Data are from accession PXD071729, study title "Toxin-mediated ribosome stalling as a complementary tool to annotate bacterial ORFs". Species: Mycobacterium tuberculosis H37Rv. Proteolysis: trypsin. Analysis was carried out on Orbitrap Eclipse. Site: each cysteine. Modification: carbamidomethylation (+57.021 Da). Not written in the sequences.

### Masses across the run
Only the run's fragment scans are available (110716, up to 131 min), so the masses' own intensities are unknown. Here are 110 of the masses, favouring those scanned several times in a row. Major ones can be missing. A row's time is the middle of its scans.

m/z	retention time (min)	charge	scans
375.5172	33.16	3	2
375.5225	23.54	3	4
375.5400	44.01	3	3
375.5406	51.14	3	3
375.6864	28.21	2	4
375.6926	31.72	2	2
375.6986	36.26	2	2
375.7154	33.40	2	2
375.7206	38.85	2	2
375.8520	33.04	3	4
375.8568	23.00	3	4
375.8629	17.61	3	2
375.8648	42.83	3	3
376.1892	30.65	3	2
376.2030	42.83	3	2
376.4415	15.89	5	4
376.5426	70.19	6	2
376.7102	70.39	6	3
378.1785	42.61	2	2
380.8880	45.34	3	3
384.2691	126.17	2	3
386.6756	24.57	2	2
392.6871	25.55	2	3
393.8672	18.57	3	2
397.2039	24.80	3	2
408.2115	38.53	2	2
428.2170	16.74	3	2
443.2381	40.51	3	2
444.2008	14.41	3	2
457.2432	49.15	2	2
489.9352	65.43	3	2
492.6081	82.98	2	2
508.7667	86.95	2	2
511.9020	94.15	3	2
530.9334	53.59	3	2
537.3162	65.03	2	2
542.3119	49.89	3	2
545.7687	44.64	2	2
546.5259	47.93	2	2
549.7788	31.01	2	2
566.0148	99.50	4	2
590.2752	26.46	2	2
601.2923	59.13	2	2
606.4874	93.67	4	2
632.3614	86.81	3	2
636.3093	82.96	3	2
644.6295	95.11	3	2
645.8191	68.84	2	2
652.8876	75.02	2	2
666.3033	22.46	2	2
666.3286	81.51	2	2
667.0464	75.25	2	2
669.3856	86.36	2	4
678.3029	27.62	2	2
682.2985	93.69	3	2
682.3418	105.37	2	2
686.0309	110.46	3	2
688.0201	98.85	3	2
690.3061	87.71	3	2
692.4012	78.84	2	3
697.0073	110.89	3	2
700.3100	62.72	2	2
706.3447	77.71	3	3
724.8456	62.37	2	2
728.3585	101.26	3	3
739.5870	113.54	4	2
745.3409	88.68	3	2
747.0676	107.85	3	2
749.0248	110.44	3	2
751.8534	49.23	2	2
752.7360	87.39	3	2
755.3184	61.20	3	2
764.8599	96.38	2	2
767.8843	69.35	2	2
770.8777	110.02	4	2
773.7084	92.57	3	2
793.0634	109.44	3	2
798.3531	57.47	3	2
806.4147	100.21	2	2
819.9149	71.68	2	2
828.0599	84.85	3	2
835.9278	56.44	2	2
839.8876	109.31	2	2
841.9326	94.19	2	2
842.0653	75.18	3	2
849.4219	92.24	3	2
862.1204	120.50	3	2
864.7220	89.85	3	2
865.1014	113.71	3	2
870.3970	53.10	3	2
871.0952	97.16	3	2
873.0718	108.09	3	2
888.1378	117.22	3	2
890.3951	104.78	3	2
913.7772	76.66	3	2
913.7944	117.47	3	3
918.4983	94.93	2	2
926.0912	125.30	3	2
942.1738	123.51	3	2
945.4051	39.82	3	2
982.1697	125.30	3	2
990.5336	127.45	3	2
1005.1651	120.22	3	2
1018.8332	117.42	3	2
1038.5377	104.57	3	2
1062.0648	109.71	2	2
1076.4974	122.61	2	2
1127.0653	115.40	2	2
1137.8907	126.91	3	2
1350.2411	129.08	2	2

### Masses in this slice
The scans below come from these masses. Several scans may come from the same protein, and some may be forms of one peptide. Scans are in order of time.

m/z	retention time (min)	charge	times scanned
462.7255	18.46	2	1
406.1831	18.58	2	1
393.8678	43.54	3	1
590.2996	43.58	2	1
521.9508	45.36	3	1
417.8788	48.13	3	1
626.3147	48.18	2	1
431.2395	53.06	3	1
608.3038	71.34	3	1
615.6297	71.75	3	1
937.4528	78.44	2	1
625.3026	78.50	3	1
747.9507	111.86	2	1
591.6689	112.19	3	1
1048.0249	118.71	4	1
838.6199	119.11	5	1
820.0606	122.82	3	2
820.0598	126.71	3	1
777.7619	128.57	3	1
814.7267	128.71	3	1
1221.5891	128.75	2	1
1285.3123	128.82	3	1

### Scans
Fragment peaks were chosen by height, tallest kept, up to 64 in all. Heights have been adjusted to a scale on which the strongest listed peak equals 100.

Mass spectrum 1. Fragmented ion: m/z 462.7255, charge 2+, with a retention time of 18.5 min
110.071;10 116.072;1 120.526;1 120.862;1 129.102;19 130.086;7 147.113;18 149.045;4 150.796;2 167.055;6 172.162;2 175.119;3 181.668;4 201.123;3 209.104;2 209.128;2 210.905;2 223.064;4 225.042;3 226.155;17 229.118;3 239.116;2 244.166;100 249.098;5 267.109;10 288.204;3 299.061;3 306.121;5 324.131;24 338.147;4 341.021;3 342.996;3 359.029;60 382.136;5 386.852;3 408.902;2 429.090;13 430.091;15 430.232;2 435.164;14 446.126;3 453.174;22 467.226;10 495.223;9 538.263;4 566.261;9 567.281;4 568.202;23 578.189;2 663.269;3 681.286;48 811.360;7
Peak annotations: 147.113 (y1+), 244.166 (y2+), 430.232 (y4+), 811.360 (y7+), 229.118 (b2+), 495.223 (b4+), 566.261 (b5+), 681.286 (b6+), 129.102 (y1-H2O+), 130.086 (y1-NH3+), 226.155 (y2-H2O+), 663.269 (b6-H2O+), 201.123 (a2+), 467.226 (a4+), 538.263 (a5+), 209.104 (int HA), 239.116 (int EH-CO), 249.098 (int EH-H2O), 267.109 (int EH), 324.131 (int HAD), 338.147 (int EHA), 382.136 (int DEH), 453.174 (int DEHA), 110.071 (imm H)
Shortlist:
1) IDEHADPK (prob. 99%)
Protein: PspA protein (pspA, P9WHP5)

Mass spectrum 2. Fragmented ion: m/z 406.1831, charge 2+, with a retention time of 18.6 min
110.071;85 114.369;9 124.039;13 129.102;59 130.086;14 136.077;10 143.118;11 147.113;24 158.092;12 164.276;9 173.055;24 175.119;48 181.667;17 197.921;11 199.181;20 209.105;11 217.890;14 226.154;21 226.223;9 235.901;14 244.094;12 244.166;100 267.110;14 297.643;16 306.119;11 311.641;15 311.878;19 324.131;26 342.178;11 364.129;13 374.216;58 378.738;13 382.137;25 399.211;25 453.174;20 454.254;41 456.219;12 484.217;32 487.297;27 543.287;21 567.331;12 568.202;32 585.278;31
Compared with scan 1, this peptide measures about 113.08 Da lighter. Shared peaks include scan 1's y1+ and y2+. Moved by the same mass: scan 1's b4+ to 382.137 (b3+ here), b5+ to 453.174 (b4+ here), b6+ to 568.202 (b5+ here).
Peak annotations: 147.113 (y1+), 244.166 (y2+), 382.137 (b3+), 453.174 (b4+), 568.202 (b5+), 129.102 (y1-H2O+), 130.086 (y1-NH3+), 226.154 (y2-H2O+), 364.129 (b3-H2O+), 324.131 (int HAD), 110.071 (imm H)
Shortlist:
1) DEHADPK (prob. 90%)
Protein: PspA protein (pspA, P9WHP5)

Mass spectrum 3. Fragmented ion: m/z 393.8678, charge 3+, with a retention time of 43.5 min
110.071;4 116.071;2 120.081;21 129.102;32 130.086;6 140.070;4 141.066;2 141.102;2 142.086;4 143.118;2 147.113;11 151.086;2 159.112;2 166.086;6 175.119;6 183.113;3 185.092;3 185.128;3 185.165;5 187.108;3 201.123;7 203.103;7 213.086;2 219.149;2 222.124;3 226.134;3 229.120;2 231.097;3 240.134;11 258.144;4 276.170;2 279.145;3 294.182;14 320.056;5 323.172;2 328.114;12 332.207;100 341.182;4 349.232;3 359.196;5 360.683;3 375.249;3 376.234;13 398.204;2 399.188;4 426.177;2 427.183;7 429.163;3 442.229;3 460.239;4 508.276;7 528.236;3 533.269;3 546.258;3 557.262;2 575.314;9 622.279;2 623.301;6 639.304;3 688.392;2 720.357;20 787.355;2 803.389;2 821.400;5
Peak annotations: 147.113 (y1+), 294.182 (y2+), 508.276 (y4+), 623.301 (y5+), 720.357 (y6+), 360.683 (y6++), 821.400 (y7+), 231.097 (b2+), 359.196 (b3+), 460.239 (b4+), 279.145 (b5++), 787.355 (b7+), 129.102 (y1-H2O+), 130.086 (y1-NH3+), 276.170 (y2-H2O+), 803.389 (y7-H2O+), 213.086 (b2-H2O+), 341.182 (b3-H2O+), 442.229 (b4-H2O+), 203.103 (a2+), 328.114 (int PDD), 427.183 (int PDDV), 429.163 (int TPDD), 120.081 (imm F)
Shortlist:
1) TEKTPDDVFK (prob. 99%)
Protein: Glutamine synthetase (glnA1, P9WN39)

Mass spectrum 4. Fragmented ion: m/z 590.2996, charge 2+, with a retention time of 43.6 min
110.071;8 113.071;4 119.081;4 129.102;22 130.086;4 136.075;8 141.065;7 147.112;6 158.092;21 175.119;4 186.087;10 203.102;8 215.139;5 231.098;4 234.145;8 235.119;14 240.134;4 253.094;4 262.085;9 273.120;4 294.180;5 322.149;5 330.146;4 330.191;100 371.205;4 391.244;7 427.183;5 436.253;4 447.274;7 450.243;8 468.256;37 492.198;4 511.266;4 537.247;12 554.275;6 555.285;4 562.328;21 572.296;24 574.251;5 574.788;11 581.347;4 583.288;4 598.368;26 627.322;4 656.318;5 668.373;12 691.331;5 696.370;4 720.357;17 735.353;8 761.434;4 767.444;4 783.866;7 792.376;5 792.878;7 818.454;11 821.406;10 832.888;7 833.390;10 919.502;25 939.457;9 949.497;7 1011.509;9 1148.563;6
The same neutral mass as scan 3, at another charge and at about the same time. The peaks in common include scan 3's b2+, y1+, y2+, y6+ and y7+.
Peak annotations: 147.112 (y1+), 294.180 (y2+), 720.357 (y6+), 821.406 (y7+), 949.497 (y8+), 231.098 (b2+), 129.102 (y1-H2O+), 130.086 (y1-NH3+), 203.102 (a2+)
Shortlist:
1) TEKTPDDVFK (prob. 90%)
Protein: Glutamine synthetase (glnA1, P9WN39)
Likely interfering peptide: NANSAYHDEVSLPHSK, 3+, precursor 590.28. Ions: 186.087 (b2+), 234.145 (y2+), 371.205 (y3+), 468.256 (y4+), 668.373 (y6+), 767.444 (y7+), 1011.509 (y9+), 1148.563 (y10+)

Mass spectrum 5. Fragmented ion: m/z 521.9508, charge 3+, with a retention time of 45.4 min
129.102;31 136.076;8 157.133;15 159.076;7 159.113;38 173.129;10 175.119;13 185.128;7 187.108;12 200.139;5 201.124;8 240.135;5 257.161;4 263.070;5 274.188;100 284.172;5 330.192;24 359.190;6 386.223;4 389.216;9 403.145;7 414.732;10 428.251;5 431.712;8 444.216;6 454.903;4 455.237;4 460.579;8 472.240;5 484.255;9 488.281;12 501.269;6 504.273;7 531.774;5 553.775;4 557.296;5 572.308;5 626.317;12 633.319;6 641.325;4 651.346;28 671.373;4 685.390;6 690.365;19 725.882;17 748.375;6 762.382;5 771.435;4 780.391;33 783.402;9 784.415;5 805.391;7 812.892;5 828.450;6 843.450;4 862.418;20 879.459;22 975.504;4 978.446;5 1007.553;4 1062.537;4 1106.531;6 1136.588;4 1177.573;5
Peak annotations: 175.119 (y1+), 274.188 (y2+), 389.216 (y3+), 488.281 (y4+), 651.346 (y5+), 780.391 (y6+), 879.459 (y7+), 1007.553 (y8+), 1136.588 (y9+), 626.317 (y10++), 690.365 (y11++), 460.579 (y11+++), 725.882 (y12++), 484.255 (y12+++), 185.128 (b2+), 428.251 (b4+), 557.296 (b5+), 685.390 (b6+), 257.161 (y2-NH3+), 762.382 (y6-H2O+), 157.133 (a2+), 200.139 (int AK), 472.240 (int DEKV), 501.269 (int KDEK), 136.076 (imm Y)
Shortlist:
1) LAKDEKVEYVDVR (prob. 99%)
Protein: Glutamine synthetase (glnA1, P9WN39)
Likely interfering peptide: SVTGEDVDM(ox)ASLGGPETHHK, 4+, precursor 521.49. Ions: 187.108 (b2+), 284.172 (y2+), 748.375 (y6+), 805.391 (y7+), 862.418 (y8+), 975.504 (y9+), 1062.537 (y10+)

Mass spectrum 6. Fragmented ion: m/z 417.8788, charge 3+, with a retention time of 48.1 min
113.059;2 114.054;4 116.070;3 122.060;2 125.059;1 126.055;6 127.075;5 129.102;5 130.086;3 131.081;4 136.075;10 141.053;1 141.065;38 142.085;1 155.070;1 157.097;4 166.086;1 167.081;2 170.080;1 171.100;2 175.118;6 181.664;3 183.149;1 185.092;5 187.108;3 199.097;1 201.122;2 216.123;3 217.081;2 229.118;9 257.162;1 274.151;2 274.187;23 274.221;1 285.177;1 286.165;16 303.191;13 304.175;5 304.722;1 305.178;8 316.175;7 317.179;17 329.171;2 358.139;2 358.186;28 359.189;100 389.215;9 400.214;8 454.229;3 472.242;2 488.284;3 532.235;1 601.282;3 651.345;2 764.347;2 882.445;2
Against scan 5, the neutral mass is about 312.22 Da lighter. Shared peaks include that scan's y1+, y2+, y3+, y4+ and y5+.
Peak annotations: 175.118 (y1+), 274.187 (y2+), 389.215 (y3+), 488.284 (y4+), 651.345 (y5+), 472.242 (b4+), 601.282 (b5+), 764.347 (b6+), 257.162 (y2-NH3+), 454.229 (b4-H2O+), 217.081 (a2+), 136.075 (imm Y)
Shortlist:
1) DEKVEYVDVR (prob. 99%)
Protein: Glutamine synthetase (glnA1, P9WN39)

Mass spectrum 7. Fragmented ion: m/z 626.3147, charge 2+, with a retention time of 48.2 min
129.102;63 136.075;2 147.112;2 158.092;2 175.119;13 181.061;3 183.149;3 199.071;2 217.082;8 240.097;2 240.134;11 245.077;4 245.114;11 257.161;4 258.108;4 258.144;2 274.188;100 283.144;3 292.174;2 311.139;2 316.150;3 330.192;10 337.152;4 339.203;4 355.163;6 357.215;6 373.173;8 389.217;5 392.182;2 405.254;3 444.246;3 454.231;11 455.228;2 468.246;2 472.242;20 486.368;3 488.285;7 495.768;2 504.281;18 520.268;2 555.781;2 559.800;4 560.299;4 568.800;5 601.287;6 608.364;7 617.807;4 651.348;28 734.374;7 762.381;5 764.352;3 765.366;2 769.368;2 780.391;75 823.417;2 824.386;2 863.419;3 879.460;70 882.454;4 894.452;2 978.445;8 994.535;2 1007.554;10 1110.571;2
The same neutral mass as scan 6, in a different charge state and at about the same time. The peaks in common include scan 6's b4+, b5+, b6+, y1+, y2+, y3+, y4+ and y5+.
Peak annotations: 175.119 (y1+), 274.188 (y2+), 389.217 (y3+), 488.285 (y4+), 651.348 (y5+), 780.391 (y6+), 879.460 (y7+), 1007.554 (y8+), 504.281 (y8++), 568.800 (y9++), 245.077 (b2+), 373.173 (b3+), 472.242 (b4+), 601.287 (b5+), 764.352 (b6+), 863.419 (b7+), 978.445 (b8+), 158.092 (y1-NH3+), 257.161 (y2-NH3+), 762.381 (y6-H2O+), 495.768 (y8-NH3++), 559.800 (y9-H2O++), 355.163 (b3-H2O+), 454.231 (b4-H2O+), 217.082 (a2+), 444.246 (a4+), 617.807 (p-NH3++), 240.134 (int EK-H2O), 258.144 (int EK), 339.203 (int EKV-H2O), 357.215 (int EKV), 392.182 (int VEY), 136.075 (imm Y), 560.299 (y9-H2O++ iso1)
Shortlist:
1) DEKVEYVDVR (prob. 99%)
Protein: Glutamine synthetase (glnA1, P9WN39)

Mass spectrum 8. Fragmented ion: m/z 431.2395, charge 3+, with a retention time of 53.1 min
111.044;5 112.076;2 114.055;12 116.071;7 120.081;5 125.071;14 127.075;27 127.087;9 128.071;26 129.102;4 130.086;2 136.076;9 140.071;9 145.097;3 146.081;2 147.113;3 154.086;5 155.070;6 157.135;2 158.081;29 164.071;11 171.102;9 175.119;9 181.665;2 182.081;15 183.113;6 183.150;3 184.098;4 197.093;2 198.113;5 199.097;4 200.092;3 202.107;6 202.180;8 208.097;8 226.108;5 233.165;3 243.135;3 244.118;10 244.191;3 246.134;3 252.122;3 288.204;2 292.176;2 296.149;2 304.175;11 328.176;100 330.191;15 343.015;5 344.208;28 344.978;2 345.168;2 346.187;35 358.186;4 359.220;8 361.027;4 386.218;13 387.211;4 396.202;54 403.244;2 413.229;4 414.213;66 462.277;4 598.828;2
Peak annotations: none made
Shortlist: no confident match

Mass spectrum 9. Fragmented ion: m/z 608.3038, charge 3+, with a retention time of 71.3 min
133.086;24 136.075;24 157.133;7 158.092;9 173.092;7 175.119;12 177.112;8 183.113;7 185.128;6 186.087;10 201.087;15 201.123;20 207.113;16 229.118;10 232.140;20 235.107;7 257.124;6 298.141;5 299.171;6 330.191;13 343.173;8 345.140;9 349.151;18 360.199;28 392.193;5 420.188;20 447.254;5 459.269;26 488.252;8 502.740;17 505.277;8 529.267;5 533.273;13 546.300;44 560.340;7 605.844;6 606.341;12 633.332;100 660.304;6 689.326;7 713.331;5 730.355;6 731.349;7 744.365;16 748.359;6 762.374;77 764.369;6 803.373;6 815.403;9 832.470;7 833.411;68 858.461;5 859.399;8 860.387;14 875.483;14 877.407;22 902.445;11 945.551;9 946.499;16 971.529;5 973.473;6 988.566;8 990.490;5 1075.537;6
Peak annotations: 175.119 (y1+), 232.140 (y2+), 360.199 (y3+), 459.269 (y4+), 546.300 (y5+), 633.332 (y6+), 762.374 (y7+), 833.411 (y8+), 946.499 (y9+), 1075.537 (y10+), 235.107 (b2+), 349.151 (b3+), 420.188 (b4+), 533.273 (b5+), 748.359 (b8+), 877.407 (b9+), 990.490 (b10+), 158.092 (y1-NH3+), 343.173 (y3-NH3+), 744.365 (y7-H2O+), 815.403 (y8-H2O+), 660.304 (b7-NH3+), 730.355 (b8-H2O+), 859.399 (b9-H2O+), 860.387 (b9-NH3+), 207.113 (a2+), 392.193 (a4+), 505.277 (a5+), 157.133 (int AI-CO), 173.092 (int AE-CO), 185.128 (int AI), 186.087 (int AN), 201.087 (int AE), 257.124 (int ANA), 299.171 (int NAI), 345.140 (int GSAE), 136.075 (imm Y)
Shortlist:
1) YANAIGSAELAESSVQGR (prob. 99%)
Protein: PspA protein (pspA, P9WHP5)

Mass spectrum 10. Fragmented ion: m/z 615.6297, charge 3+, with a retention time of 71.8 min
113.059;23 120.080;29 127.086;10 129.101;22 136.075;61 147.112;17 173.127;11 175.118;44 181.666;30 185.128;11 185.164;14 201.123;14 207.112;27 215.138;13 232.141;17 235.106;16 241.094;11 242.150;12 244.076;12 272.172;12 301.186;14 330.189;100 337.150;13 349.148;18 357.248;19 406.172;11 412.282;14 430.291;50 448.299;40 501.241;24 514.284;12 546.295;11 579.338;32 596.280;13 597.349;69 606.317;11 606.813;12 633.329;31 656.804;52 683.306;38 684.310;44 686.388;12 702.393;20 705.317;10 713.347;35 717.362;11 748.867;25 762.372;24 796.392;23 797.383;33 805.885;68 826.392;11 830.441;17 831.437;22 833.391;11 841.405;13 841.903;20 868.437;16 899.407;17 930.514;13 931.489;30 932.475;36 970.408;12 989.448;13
Relative to scan 9, the neutral mass is about 21.98 Da heavier. Recurring here: that scan's b2+, b3+, y1+, y2+, y5+, y6+ and y7+.
Peak annotations: 175.118 (y1+), 232.141 (y2+), 546.295 (y5+), 633.329 (y6+), 762.372 (y7+), 656.804 (y13++), 713.347 (y14++), 748.867 (y15++), 805.885 (y16++), 841.405 (y17++), 235.106 (b2+), 349.148 (b3+), 207.112 (a2+), 242.150 (int AIG), 136.075 (imm Y), 841.903 (y17++ iso1)
Shortlist:
1) YANAIGSAELAESSVQGR, carrying a sodium ion in place of a proton (+21.982 Da) at an undetermined site (prob. 90%)
Protein: PspA protein (pspA, P9WHP5)

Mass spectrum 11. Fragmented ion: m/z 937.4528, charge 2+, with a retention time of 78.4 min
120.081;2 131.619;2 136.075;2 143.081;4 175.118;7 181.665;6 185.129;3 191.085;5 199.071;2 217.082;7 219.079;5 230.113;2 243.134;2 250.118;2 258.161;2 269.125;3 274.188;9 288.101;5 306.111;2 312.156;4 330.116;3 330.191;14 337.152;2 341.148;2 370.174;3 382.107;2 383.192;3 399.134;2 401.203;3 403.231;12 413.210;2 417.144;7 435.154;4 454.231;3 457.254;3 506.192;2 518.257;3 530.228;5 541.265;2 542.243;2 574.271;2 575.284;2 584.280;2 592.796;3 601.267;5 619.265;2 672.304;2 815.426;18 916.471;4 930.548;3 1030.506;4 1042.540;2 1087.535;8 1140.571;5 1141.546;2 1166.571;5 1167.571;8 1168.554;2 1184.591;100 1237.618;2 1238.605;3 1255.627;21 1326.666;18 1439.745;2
Peak annotations: 175.118 (y1+), 274.188 (y2+), 403.231 (y3+), 518.257 (y4+), 815.426 (y7+), 916.471 (y8+), 1030.506 (y9+), 1087.535 (y10+), 1184.591 (y11+), 592.796 (y11++), 1255.627 (y12+), 1326.666 (y13+), 1439.745 (y14+), 219.079 (b2+), 306.111 (b3+), 435.154 (b4+), 619.265 (b6+), 1166.571 (y11-H2O+), 1167.571 (y11-NH3+), 584.280 (y11-NH3++), 1237.618 (y12-H2O+), 1238.605 (y12-NH3+), 288.101 (b3-H2O+), 417.144 (b4-H2O+), 530.228 (b5-H2O+), 601.267 (b6-H2O+), 672.304 (b7-H2O+), 191.085 (a2+), 143.081 (int AA), 185.129 (int LA), 199.071 (int SE-H2O), 217.082 (int SE), 243.134 (int EL), 269.125 (int PGN), 370.174 (int PGNT), 401.203 (int SELA), 542.243 (int PSLDE)
Shortlist:
1) SMSELAAPGNTPSLDEVR (prob. 99%)
Protein: PspA protein (pspA, P9WHP5)

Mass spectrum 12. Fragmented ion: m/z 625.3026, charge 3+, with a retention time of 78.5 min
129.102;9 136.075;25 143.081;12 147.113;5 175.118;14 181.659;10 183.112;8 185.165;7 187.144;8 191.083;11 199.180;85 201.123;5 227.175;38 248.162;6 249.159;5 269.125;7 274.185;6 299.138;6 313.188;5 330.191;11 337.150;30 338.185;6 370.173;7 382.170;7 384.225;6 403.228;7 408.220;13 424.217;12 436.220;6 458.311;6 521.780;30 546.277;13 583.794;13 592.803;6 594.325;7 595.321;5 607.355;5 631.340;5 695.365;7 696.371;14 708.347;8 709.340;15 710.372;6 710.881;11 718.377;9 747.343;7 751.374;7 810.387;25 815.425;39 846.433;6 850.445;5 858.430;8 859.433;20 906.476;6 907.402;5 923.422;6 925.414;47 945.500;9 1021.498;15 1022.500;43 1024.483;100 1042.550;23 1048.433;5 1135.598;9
The same neutral mass as scan 11, at another charge and at about the same time. The peaks in common include scan 11's y1+, y2+, y3+, y7+ and y11++.
Peak annotations: 175.118 (y1+), 274.185 (y2+), 403.228 (y3+), 631.340 (y5+), 718.377 (y6+), 815.425 (y7+), 408.220 (y7++), 592.803 (y11++), 583.794 (y11-H2O++), 191.083 (a2+)
Shortlist:
1) SMSELAAPGNTPSLDEVR (prob. 90%)
Protein: PspA protein (pspA, P9WHP5)
Likely interfering peptide: ILYYTGINYK, 2+, precursor 624.34. Ions: 147.113 (y1+), 227.175 (b2+), 424.217 (y3+), 594.325 (y5+), 858.430 (y7+), 1021.498 (y8+)

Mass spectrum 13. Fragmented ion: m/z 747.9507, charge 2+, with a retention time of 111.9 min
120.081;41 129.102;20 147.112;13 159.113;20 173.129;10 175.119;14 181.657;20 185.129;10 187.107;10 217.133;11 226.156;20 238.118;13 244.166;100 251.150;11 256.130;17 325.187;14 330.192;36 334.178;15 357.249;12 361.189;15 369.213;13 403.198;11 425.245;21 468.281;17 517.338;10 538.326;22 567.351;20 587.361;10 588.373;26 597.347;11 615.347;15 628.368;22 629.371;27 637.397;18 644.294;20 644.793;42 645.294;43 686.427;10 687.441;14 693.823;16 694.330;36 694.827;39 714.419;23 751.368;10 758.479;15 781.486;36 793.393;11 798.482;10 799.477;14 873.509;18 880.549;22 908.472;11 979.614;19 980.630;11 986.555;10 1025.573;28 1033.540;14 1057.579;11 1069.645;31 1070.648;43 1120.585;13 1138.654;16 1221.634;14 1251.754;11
Peak annotations: 147.112 (y1+), 244.166 (y2+), 357.249 (y3+), 781.486 (y7+), 880.549 (y8+), 979.614 (y9+), 403.198 (b4+), 615.347 (b6+), 714.419 (b7+), 1025.573 (b10+), 1138.654 (b11+), 1251.754 (b12+), 129.102 (y1-H2O+), 226.156 (y2-H2O+), 588.373 (y11-H2O++), 597.347 (b6-H2O+), 908.472 (b9-H2O+), 217.133 (a2+), 686.427 (a7+), 238.118 (int PGT-H2O), 256.130 (int PGT), 369.213 (int PGTL), 468.281 (int PGTLV), 538.326 (int PDVLI), 567.351 (int PGTLVV), 120.081 (imm F)
Shortlist:
1) FPGTLVVPDVLIPK (prob. 98%)
Protein: Tryptophan--tRNA ligase (trpS, P9WFT3)
Likely interfering peptide: SVFVNVFGGITSCDAVATGIVK, 3+, precursor 747.73. Ions: 187.107 (b2+), 334.178 (b3+), 517.338 (y5+), 687.441 (y7+), 758.479 (y8+), 873.509 (y9+), 1033.540 (y10+)

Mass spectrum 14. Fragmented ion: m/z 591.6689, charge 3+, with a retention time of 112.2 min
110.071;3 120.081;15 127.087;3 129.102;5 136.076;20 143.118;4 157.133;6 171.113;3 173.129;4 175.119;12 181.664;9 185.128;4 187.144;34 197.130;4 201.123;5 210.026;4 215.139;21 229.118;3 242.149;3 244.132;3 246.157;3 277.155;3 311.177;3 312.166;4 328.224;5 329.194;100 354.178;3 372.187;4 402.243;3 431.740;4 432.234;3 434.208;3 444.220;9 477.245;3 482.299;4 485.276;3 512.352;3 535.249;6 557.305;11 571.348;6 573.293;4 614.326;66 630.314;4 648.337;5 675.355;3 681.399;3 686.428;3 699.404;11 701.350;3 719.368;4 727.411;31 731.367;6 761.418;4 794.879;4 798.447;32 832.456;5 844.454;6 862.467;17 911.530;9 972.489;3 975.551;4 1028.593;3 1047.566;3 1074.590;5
Peak annotations: 175.119 (y1+), 329.194 (y3+), 444.220 (y4+), 557.305 (y5+), 614.326 (y6+), 727.411 (y7+), 798.447 (y8+), 911.530 (y9+), 1074.590 (y10+), 215.139 (b2+), 328.224 (b3+), 571.348 (b6+), 699.404 (b7+), 862.467 (b8+), 975.551 (b9+), 312.166 (y3-NH3+), 197.130 (b2-H2O+), 482.299 (b5-H2O+), 681.399 (b7-H2O+), 844.454 (b8-H2O+), 187.144 (a2+), 143.118 (int LG-CO), 157.133 (int LA-CO), 171.113 (int LG), 185.128 (int LA), 201.123 (int ID-CO), 229.118 (int ID), 242.149 (int ALG), 244.132 (int TAA), 277.155 (int YL), 372.187 (int TAAQ), 136.076 (imm Y)
Shortlist:
1) TLITAAQYLALGIDPGR (prob. 99%)
Protein: Tryptophan--tRNA ligase (trpS, P9WFT3)

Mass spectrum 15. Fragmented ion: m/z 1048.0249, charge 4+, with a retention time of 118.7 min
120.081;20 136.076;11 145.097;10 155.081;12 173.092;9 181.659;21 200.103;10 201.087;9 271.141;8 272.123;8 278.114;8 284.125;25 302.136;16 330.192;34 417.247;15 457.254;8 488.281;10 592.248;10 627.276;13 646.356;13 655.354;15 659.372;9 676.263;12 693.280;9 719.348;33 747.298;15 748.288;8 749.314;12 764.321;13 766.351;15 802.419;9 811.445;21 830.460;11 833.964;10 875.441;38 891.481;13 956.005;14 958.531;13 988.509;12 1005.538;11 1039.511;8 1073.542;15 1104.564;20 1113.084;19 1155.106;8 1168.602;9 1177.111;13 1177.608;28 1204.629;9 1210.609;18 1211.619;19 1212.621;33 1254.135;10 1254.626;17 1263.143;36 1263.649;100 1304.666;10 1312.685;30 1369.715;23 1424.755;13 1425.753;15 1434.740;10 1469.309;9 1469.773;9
Peak annotations: 417.247 (y4+), 488.281 (y5+), 646.356 (y7+), 830.460 (y9+), 958.531 (y10+), 1073.542 (y11+), 1210.609 (y12+), 1424.755 (y14+), 1177.111 (y22++), 1212.621 (y23++), 1263.143 (y24++), 1312.685 (y25++), 875.441 (y25+++), 173.092 (b2+), 302.136 (b3+), 693.280 (b6+), 764.321 (b7+), 1039.511 (b29+++), 1168.602 (y22-NH3++), 1254.135 (y24-H2O++), 1254.626 (y24-NH3++), 155.081 (b2-H2O+), 284.125 (b3-H2O+), 676.263 (b6-NH3+), 747.298 (b7-NH3+), 145.097 (a2+), 200.103 (int AQ), 201.087 (int AE), 271.141 (int AAQ), 272.123 (int AAE), 278.114 (int YN), 120.081 (imm F), 136.076 (imm Y), 1177.608 (y22++ iso1), 1211.619 (y12+ iso1), 1263.649 (y24++ iso1), 1425.753 (y14+ iso1)
Shortlist:
1) ATEYNNAAEAFAAQLVTAEQSVEDLKTLHDQALSAAAQAK (prob. 90%)
Protein: PspA protein (pspA, P9WHP5)

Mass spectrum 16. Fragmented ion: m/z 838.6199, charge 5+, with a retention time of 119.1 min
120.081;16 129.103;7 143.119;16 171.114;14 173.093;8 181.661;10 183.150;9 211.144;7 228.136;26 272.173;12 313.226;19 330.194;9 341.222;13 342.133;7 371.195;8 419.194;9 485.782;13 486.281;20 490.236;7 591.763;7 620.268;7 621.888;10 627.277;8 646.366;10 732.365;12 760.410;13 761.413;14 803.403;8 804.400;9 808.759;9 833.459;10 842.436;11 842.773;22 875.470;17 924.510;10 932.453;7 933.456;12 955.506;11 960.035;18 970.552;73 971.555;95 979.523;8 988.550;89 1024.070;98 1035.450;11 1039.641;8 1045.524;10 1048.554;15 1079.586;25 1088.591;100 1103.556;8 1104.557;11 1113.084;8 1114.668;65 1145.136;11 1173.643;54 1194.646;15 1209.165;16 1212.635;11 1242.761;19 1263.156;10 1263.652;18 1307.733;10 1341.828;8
The same neutral mass as scan 15, at another charge and at about the same time. Shared peaks include that scan's b2+, y7+, y23++ and y24++.
Peak annotations: 646.366 (y7+), 833.459 (y16++), 955.506 (y18++), 1048.554 (y20++), 1212.635 (y23++), 808.759 (y23+++), 1263.156 (y24++), 842.436 (y24+++), 875.470 (y25+++), 979.523 (y28+++), 173.093 (b2+), 1035.450 (b10+), 129.103 (y1-H2O+), 120.081 (imm F), 842.773 (y24+++ iso1), 1263.652 (y24++ iso1)
Shortlist:
1) ATEYNNAAEAFAAQLVTAEQSVEDLKTLHDQALSAAAQAK (prob. 60%)
2) something else (prob. 40%)
Protein: PspA protein (pspA, P9WHP5), if the peptide is right
Likely interfering peptide: VAGLEAGADDYLVKPFVLAELVAR, 3+, precursor 839.47. Ions: 171.114 (b2+), 228.136 (b3+), 341.222 (b4+), 1114.668 (y10+), 1242.761 (y11+), 1341.828 (y12+)

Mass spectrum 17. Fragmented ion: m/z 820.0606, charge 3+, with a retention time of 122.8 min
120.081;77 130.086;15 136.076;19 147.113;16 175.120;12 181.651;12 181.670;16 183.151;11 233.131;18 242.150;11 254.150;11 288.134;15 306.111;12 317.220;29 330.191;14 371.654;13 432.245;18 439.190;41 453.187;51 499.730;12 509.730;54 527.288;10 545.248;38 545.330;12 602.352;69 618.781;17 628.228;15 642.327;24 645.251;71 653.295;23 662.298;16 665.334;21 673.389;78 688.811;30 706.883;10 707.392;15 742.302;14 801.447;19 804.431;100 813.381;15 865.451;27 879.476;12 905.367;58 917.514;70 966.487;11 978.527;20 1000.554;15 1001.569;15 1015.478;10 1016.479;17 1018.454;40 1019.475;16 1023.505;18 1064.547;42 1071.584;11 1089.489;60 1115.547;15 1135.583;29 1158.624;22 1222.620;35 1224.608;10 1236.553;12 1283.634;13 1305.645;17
Peak annotations: 147.113 (y1+), 317.220 (y3+), 432.245 (y4+), 545.330 (y5+), 602.352 (y6+), 673.389 (y7+), 804.431 (y8+), 917.514 (y9+), 1064.547 (y10+), 1135.583 (y11+), 1222.620 (y12+), 645.251 (b7+), 742.302 (b8+), 905.367 (b9+), 1018.454 (b10+), 1089.489 (b11+), 1236.553 (b12+), 130.086 (y1-NH3+), 1000.554 (y10-CH4SO+), 1071.584 (y11-CH4SO+), 1158.624 (y12-CH4SO+), 628.228 (b7-NH3+), 242.150 (int AGL), 306.111 (int SAM(ox)), 120.081 (imm F), 136.076 (imm Y)
Shortlist:
1) SPDSSGNPYLAFSAM(ox)LMAGLDGIK (prob. 65%)
2) PSDSSGNPYLAFSAM(ox)LMAGLDGIK (prob. 30%)
The peaks leave doubt about the order of one residue pair.
Protein: Glutamine synthetase (glnA1, P9WN39), if the peptide is right

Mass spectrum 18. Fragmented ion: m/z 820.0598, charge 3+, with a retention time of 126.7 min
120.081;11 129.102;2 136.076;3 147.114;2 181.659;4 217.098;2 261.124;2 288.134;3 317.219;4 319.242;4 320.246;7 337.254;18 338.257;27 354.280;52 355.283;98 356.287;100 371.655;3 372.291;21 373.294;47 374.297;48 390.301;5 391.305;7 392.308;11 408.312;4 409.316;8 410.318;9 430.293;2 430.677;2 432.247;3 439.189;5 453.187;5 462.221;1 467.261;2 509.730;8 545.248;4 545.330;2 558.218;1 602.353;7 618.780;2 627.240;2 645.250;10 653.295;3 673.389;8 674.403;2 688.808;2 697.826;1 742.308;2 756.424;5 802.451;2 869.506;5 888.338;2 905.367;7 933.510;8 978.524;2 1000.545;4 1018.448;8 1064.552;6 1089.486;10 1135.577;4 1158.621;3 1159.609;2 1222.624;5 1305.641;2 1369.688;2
Peak annotations: 147.114 (y1+), 317.219 (y3+), 432.247 (y4+), 545.330 (y5+), 602.353 (y6+), 673.389 (y7+), 933.510 (y9+), 467.261 (y9++), 1064.552 (y10+), 1135.577 (y11+), 1222.624 (y12+), 1369.688 (y13+), 645.250 (b7+), 742.308 (b8+), 905.367 (b9+), 1018.448 (b10+), 1089.486 (b11+), 129.102 (y1-H2O+), 756.424 (y8-CH4SO+), 1158.621 (y12-CH4SO+), 627.240 (b7-H2O+), 888.338 (b9-NH3+), 120.081 (imm F), 136.076 (imm Y)
Shortlist:
1) SPDSSGNPYLAFSAMLM(ox)AGLDGIK (prob. 98%)
Protein: Glutamine synthetase (glnA1, P9WN39)

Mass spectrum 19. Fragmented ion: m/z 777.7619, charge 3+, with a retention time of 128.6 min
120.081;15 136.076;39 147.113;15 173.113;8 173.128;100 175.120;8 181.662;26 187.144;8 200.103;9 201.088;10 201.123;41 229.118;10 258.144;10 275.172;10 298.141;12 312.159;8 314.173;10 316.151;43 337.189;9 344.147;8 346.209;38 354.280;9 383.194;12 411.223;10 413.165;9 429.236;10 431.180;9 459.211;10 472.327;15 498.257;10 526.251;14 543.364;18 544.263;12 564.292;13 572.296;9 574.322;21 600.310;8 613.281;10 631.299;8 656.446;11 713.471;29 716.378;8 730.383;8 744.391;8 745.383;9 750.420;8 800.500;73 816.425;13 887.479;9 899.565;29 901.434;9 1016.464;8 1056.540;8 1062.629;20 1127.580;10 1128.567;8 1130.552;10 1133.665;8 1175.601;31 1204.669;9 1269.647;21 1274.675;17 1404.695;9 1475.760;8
Peak annotations: 175.120 (y1+), 472.327 (y4+), 543.364 (y5+), 656.446 (y6+), 713.471 (y7+), 800.500 (y8+), 899.565 (y9+), 1062.629 (y10+), 1133.665 (y11+), 383.194 (b4+), 1056.540 (b11+), 1127.580 (b12+), 1269.647 (b14+), 258.144 (int SGL), 120.081 (imm F), 136.076 (imm Y)
Shortlist:
1) EGPVPIAGTSFAAAYVSGLAALLR (prob. 99%)
Protein: Mycosin-1 (mycP1, O05461)

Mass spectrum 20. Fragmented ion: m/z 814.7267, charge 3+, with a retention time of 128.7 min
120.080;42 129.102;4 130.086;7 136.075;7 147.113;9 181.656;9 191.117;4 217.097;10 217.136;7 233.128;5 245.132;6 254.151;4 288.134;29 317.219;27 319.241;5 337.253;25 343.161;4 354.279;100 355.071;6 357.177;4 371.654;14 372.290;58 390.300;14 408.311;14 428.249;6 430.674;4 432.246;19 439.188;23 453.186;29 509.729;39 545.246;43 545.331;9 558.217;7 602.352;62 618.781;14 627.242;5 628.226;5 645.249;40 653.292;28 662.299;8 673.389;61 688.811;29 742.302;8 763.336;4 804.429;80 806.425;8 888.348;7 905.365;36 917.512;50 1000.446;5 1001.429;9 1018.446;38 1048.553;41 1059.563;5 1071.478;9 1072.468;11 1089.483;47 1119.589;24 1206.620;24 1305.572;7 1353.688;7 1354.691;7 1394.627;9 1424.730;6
Compared with scan 18, the neutral mass is about 16.00 Da lighter. Recurring here: scan 18's b10+, b11+, y1+, y3+, y4+, y5+, y6+ and y7+. Shifted by that mass: scan 18's y9+ to 917.512, y10+ to 1048.553, y11+ to 1119.589, y12+ to 1206.620, y13+ to 1353.688.
Peak annotations: 147.113 (y1+), 317.219 (y3+), 432.246 (y4+), 545.331 (y5+), 602.352 (y6+), 673.389 (y7+), 804.429 (y8+), 917.512 (y9+), 1048.553 (y10+), 1119.589 (y11+), 1206.620 (y12+), 1353.688 (y13+), 1424.730 (y14+), 645.249 (b7+), 742.302 (b8+), 905.365 (b9+), 1018.446 (b10+), 1089.483 (b11+), 1394.627 (b14+), 129.102 (y1-H2O+), 130.086 (y1-NH3+), 627.242 (b7-H2O+), 628.226 (b7-NH3+), 888.348 (b9-NH3+), 1000.446 (b10-H2O+), 1001.429 (b10-NH3+), 1071.478 (b11-H2O+), 1072.468 (b11-NH3+), 1305.572 (b13-H2O+), 217.136 (int ML-CO), 245.132 (int ML), 343.161 (int GLDG), 357.177 (int AGLD), 558.217 (int PDSSGN), 120.080 (imm F), 136.075 (imm Y), 1354.691 (y13+ iso1)
Shortlist:
1) SPDSSGNPYLAFSAMLMAGLDGIK (prob. 65%)
2) PSDSSGNPYLAFSAMLMAGLDGIK (prob. 35%)
The peaks leave doubt about the order of one residue pair.
Protein: Glutamine synthetase (glnA1, P9WN39), if the peptide is right

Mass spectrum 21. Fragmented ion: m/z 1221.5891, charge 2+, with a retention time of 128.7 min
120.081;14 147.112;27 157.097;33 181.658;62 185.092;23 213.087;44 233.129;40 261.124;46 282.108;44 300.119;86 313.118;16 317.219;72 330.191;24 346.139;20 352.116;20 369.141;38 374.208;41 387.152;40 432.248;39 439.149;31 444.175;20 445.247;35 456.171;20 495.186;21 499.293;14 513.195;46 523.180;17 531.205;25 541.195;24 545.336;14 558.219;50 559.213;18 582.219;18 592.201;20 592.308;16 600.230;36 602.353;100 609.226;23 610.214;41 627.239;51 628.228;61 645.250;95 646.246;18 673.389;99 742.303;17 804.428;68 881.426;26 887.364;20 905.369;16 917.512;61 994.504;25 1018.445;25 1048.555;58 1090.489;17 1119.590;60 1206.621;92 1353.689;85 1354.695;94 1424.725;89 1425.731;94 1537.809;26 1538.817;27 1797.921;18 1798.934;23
Against scan 18, this peptide measures about 15.99 Da lighter. Recurring here: that scan's b9+, b10+, y1+, y3+, y4+, y5+, y6+ and y7+. Shifted by that mass: scan 18's y9+ to 917.512, y10+ to 1048.555, y11+ to 1119.590, y12+ to 1206.621, y13+ to 1353.689.
Peak annotations: 147.112 (y1+), 317.219 (y3+), 432.248 (y4+), 545.336 (y5+), 602.353 (y6+), 673.389 (y7+), 804.428 (y8+), 917.512 (y9+), 1048.555 (y10+), 1119.590 (y11+), 1206.621 (y12+), 1353.689 (y13+), 1424.725 (y14+), 1537.809 (y15+), 1797.921 (y17+), 185.092 (b2+), 300.119 (b3+), 387.152 (b4+), 531.205 (b6+), 645.250 (b7+), 742.303 (b8+), 905.369 (b9+), 1018.445 (b10+), 282.108 (b3-H2O+), 369.141 (b4-H2O+), 456.171 (b5-H2O+), 513.195 (b6-H2O+), 627.239 (b7-H2O+), 628.228 (b7-NH3+), 887.364 (b9-H2O+), 157.097 (a2+), 213.087 (int PD), 233.129 (int PY-CO), 261.124 (int PY), 346.139 (int SSGN), 374.208 (int PYL), 444.175 (int PDSSG), 445.247 (int PYLA), 558.219 (int PDSSGN), 120.081 (imm F), 1354.695 (y13+ iso1), 1425.731 (y14+ iso1), 1538.817 (y15+ iso1), 1798.934 (y17+ iso1)
Shortlist:
1) SPDSSGNPYLAFSAMLMAGLDGIK (prob. 99%)
Protein: Glutamine synthetase (glnA1, P9WN39)

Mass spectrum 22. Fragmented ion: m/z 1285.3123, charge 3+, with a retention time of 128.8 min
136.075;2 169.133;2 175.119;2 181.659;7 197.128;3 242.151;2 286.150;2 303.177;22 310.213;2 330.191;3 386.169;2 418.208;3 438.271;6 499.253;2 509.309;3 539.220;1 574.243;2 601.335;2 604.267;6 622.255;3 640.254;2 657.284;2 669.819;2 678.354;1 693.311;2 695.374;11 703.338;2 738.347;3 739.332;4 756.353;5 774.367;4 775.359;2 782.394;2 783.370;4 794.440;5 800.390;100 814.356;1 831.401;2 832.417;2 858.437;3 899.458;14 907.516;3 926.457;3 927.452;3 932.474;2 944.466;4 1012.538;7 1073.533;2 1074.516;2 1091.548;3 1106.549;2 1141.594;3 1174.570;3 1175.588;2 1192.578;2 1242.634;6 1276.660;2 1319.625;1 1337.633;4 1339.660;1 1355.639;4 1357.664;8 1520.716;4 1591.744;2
Peak annotations: 175.119 (y1+), 303.177 (y2+), 418.208 (y3+), 604.267 (y5+), 703.338 (y6+), 800.390 (y7+), 899.458 (y8+), 1012.538 (y9+), 1141.594 (y10+), 1242.634 (y11+), 1357.664 (y12+), 1520.716 (y13+), 1591.744 (y14+), 574.243 (b6+), 774.367 (b8+), 831.401 (b9+), 944.466 (b10+), 1091.548 (b11+), 1192.578 (b12+), 1355.639 (b13+), 286.150 (y2-NH3+), 782.394 (y7-H2O+), 783.370 (y7-NH3+), 1339.660 (y12-H2O+), 657.284 (b7-H2O+), 756.353 (b8-H2O+), 814.356 (b9-NH3+), 926.457 (b10-H2O+), 927.452 (b10-NH3+), 1073.533 (b11-H2O+), 1074.516 (b11-NH3+), 1174.570 (b12-H2O+), 1337.633 (b13-H2O+), 169.133 (int PV-CO), 197.128 (int PV), 242.151 (int LQ), 310.213 (int PVL), 386.169 (int QAAD), 438.271 (int PVLQ), 509.309 (int PVLQA), 136.075 (imm Y)
Shortlist:
1) QGSEATTVGLFTYPVLQAADVLAYDTELVPVGEDQR via the M+1 peak (prob. 99%)
Protein: Tryptophan--tRNA ligase (trpS, P9WFT3)

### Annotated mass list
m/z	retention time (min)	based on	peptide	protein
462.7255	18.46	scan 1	IDEHADPK	pspA
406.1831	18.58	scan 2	DEHADPK	pspA
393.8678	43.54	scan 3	TEKTPDDVFK	glnA1
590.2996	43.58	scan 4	TEKTPDDVFK	glnA1
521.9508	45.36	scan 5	LAKDEKVEYVDVR	glnA1
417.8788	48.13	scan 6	DEKVEYVDVR	glnA1
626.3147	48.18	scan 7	DEKVEYVDVR	glnA1
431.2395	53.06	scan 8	no label	-
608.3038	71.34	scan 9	YANAIGSAELAESSVQGR	pspA
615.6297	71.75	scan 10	YANAIGSAELAESSVQGR + a sodium ion in place of a proton (+21.982 Da) (site open)	pspA
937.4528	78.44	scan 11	SMSELAAPGNTPSLDEVR	pspA
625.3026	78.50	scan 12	SMSELAAPGNTPSLDEVR	pspA
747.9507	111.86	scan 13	FPGTLVVPDVLIPK	trpS
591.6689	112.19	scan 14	TLITAAQYLALGIDPGR	trpS
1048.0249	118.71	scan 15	ATEYNNAAEAFAAQLVTAEQSVEDLKTLHDQALSAAAQAK	pspA
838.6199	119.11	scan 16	ATEYNNAAEAFAAQLVTAEQSVEDLKTLHDQALSAAAQAK (uncertain)	pspA, if the peptide is right
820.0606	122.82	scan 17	SPDSSGNPYLAFSAM(ox)LMAGLDGIK (uncertain)	glnA1, if the peptide is right
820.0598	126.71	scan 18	SPDSSGNPYLAFSAMLM(ox)AGLDGIK	glnA1
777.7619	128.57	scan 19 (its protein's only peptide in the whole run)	EGPVPIAGTSFAAAYVSGLAALLR	mycP1 (rests on one peptide)
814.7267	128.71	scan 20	SPDSSGNPYLAFSAMLMAGLDGIK (uncertain)	glnA1, if the peptide is right
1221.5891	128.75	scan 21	SPDSSGNPYLAFSAMLMAGLDGIK	glnA1
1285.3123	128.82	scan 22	QGSEATTVGLFTYPVLQAADVLAYDTELVPVGEDQR via the M+1 peak	trpS

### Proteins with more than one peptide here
- Scans 1, 2, 9, 10, 11, 12 and 15: 5 peptides of PspA protein (pspA, P9WHP5). These scans cover residues 20-27, 95-134, 173-190 and 197-214 of its 270 residues. Scan 16 may belong here too.
- Scans 3, 4, 5, 6, 7, 18 and 21: 4 peptides of Glutamine synthetase (glnA1, P9WN39). These scans cover residues 2-24 and 369-392 of its 478 residues. Scans 17 and 20 may belong here too.
- Scans 13, 14 and 22: 3 peptides of Tryptophan--tRNA ligase (trpS, P9WFT3). These scans cover residues 65-81, 122-157 and 174-187 of its 336 residues.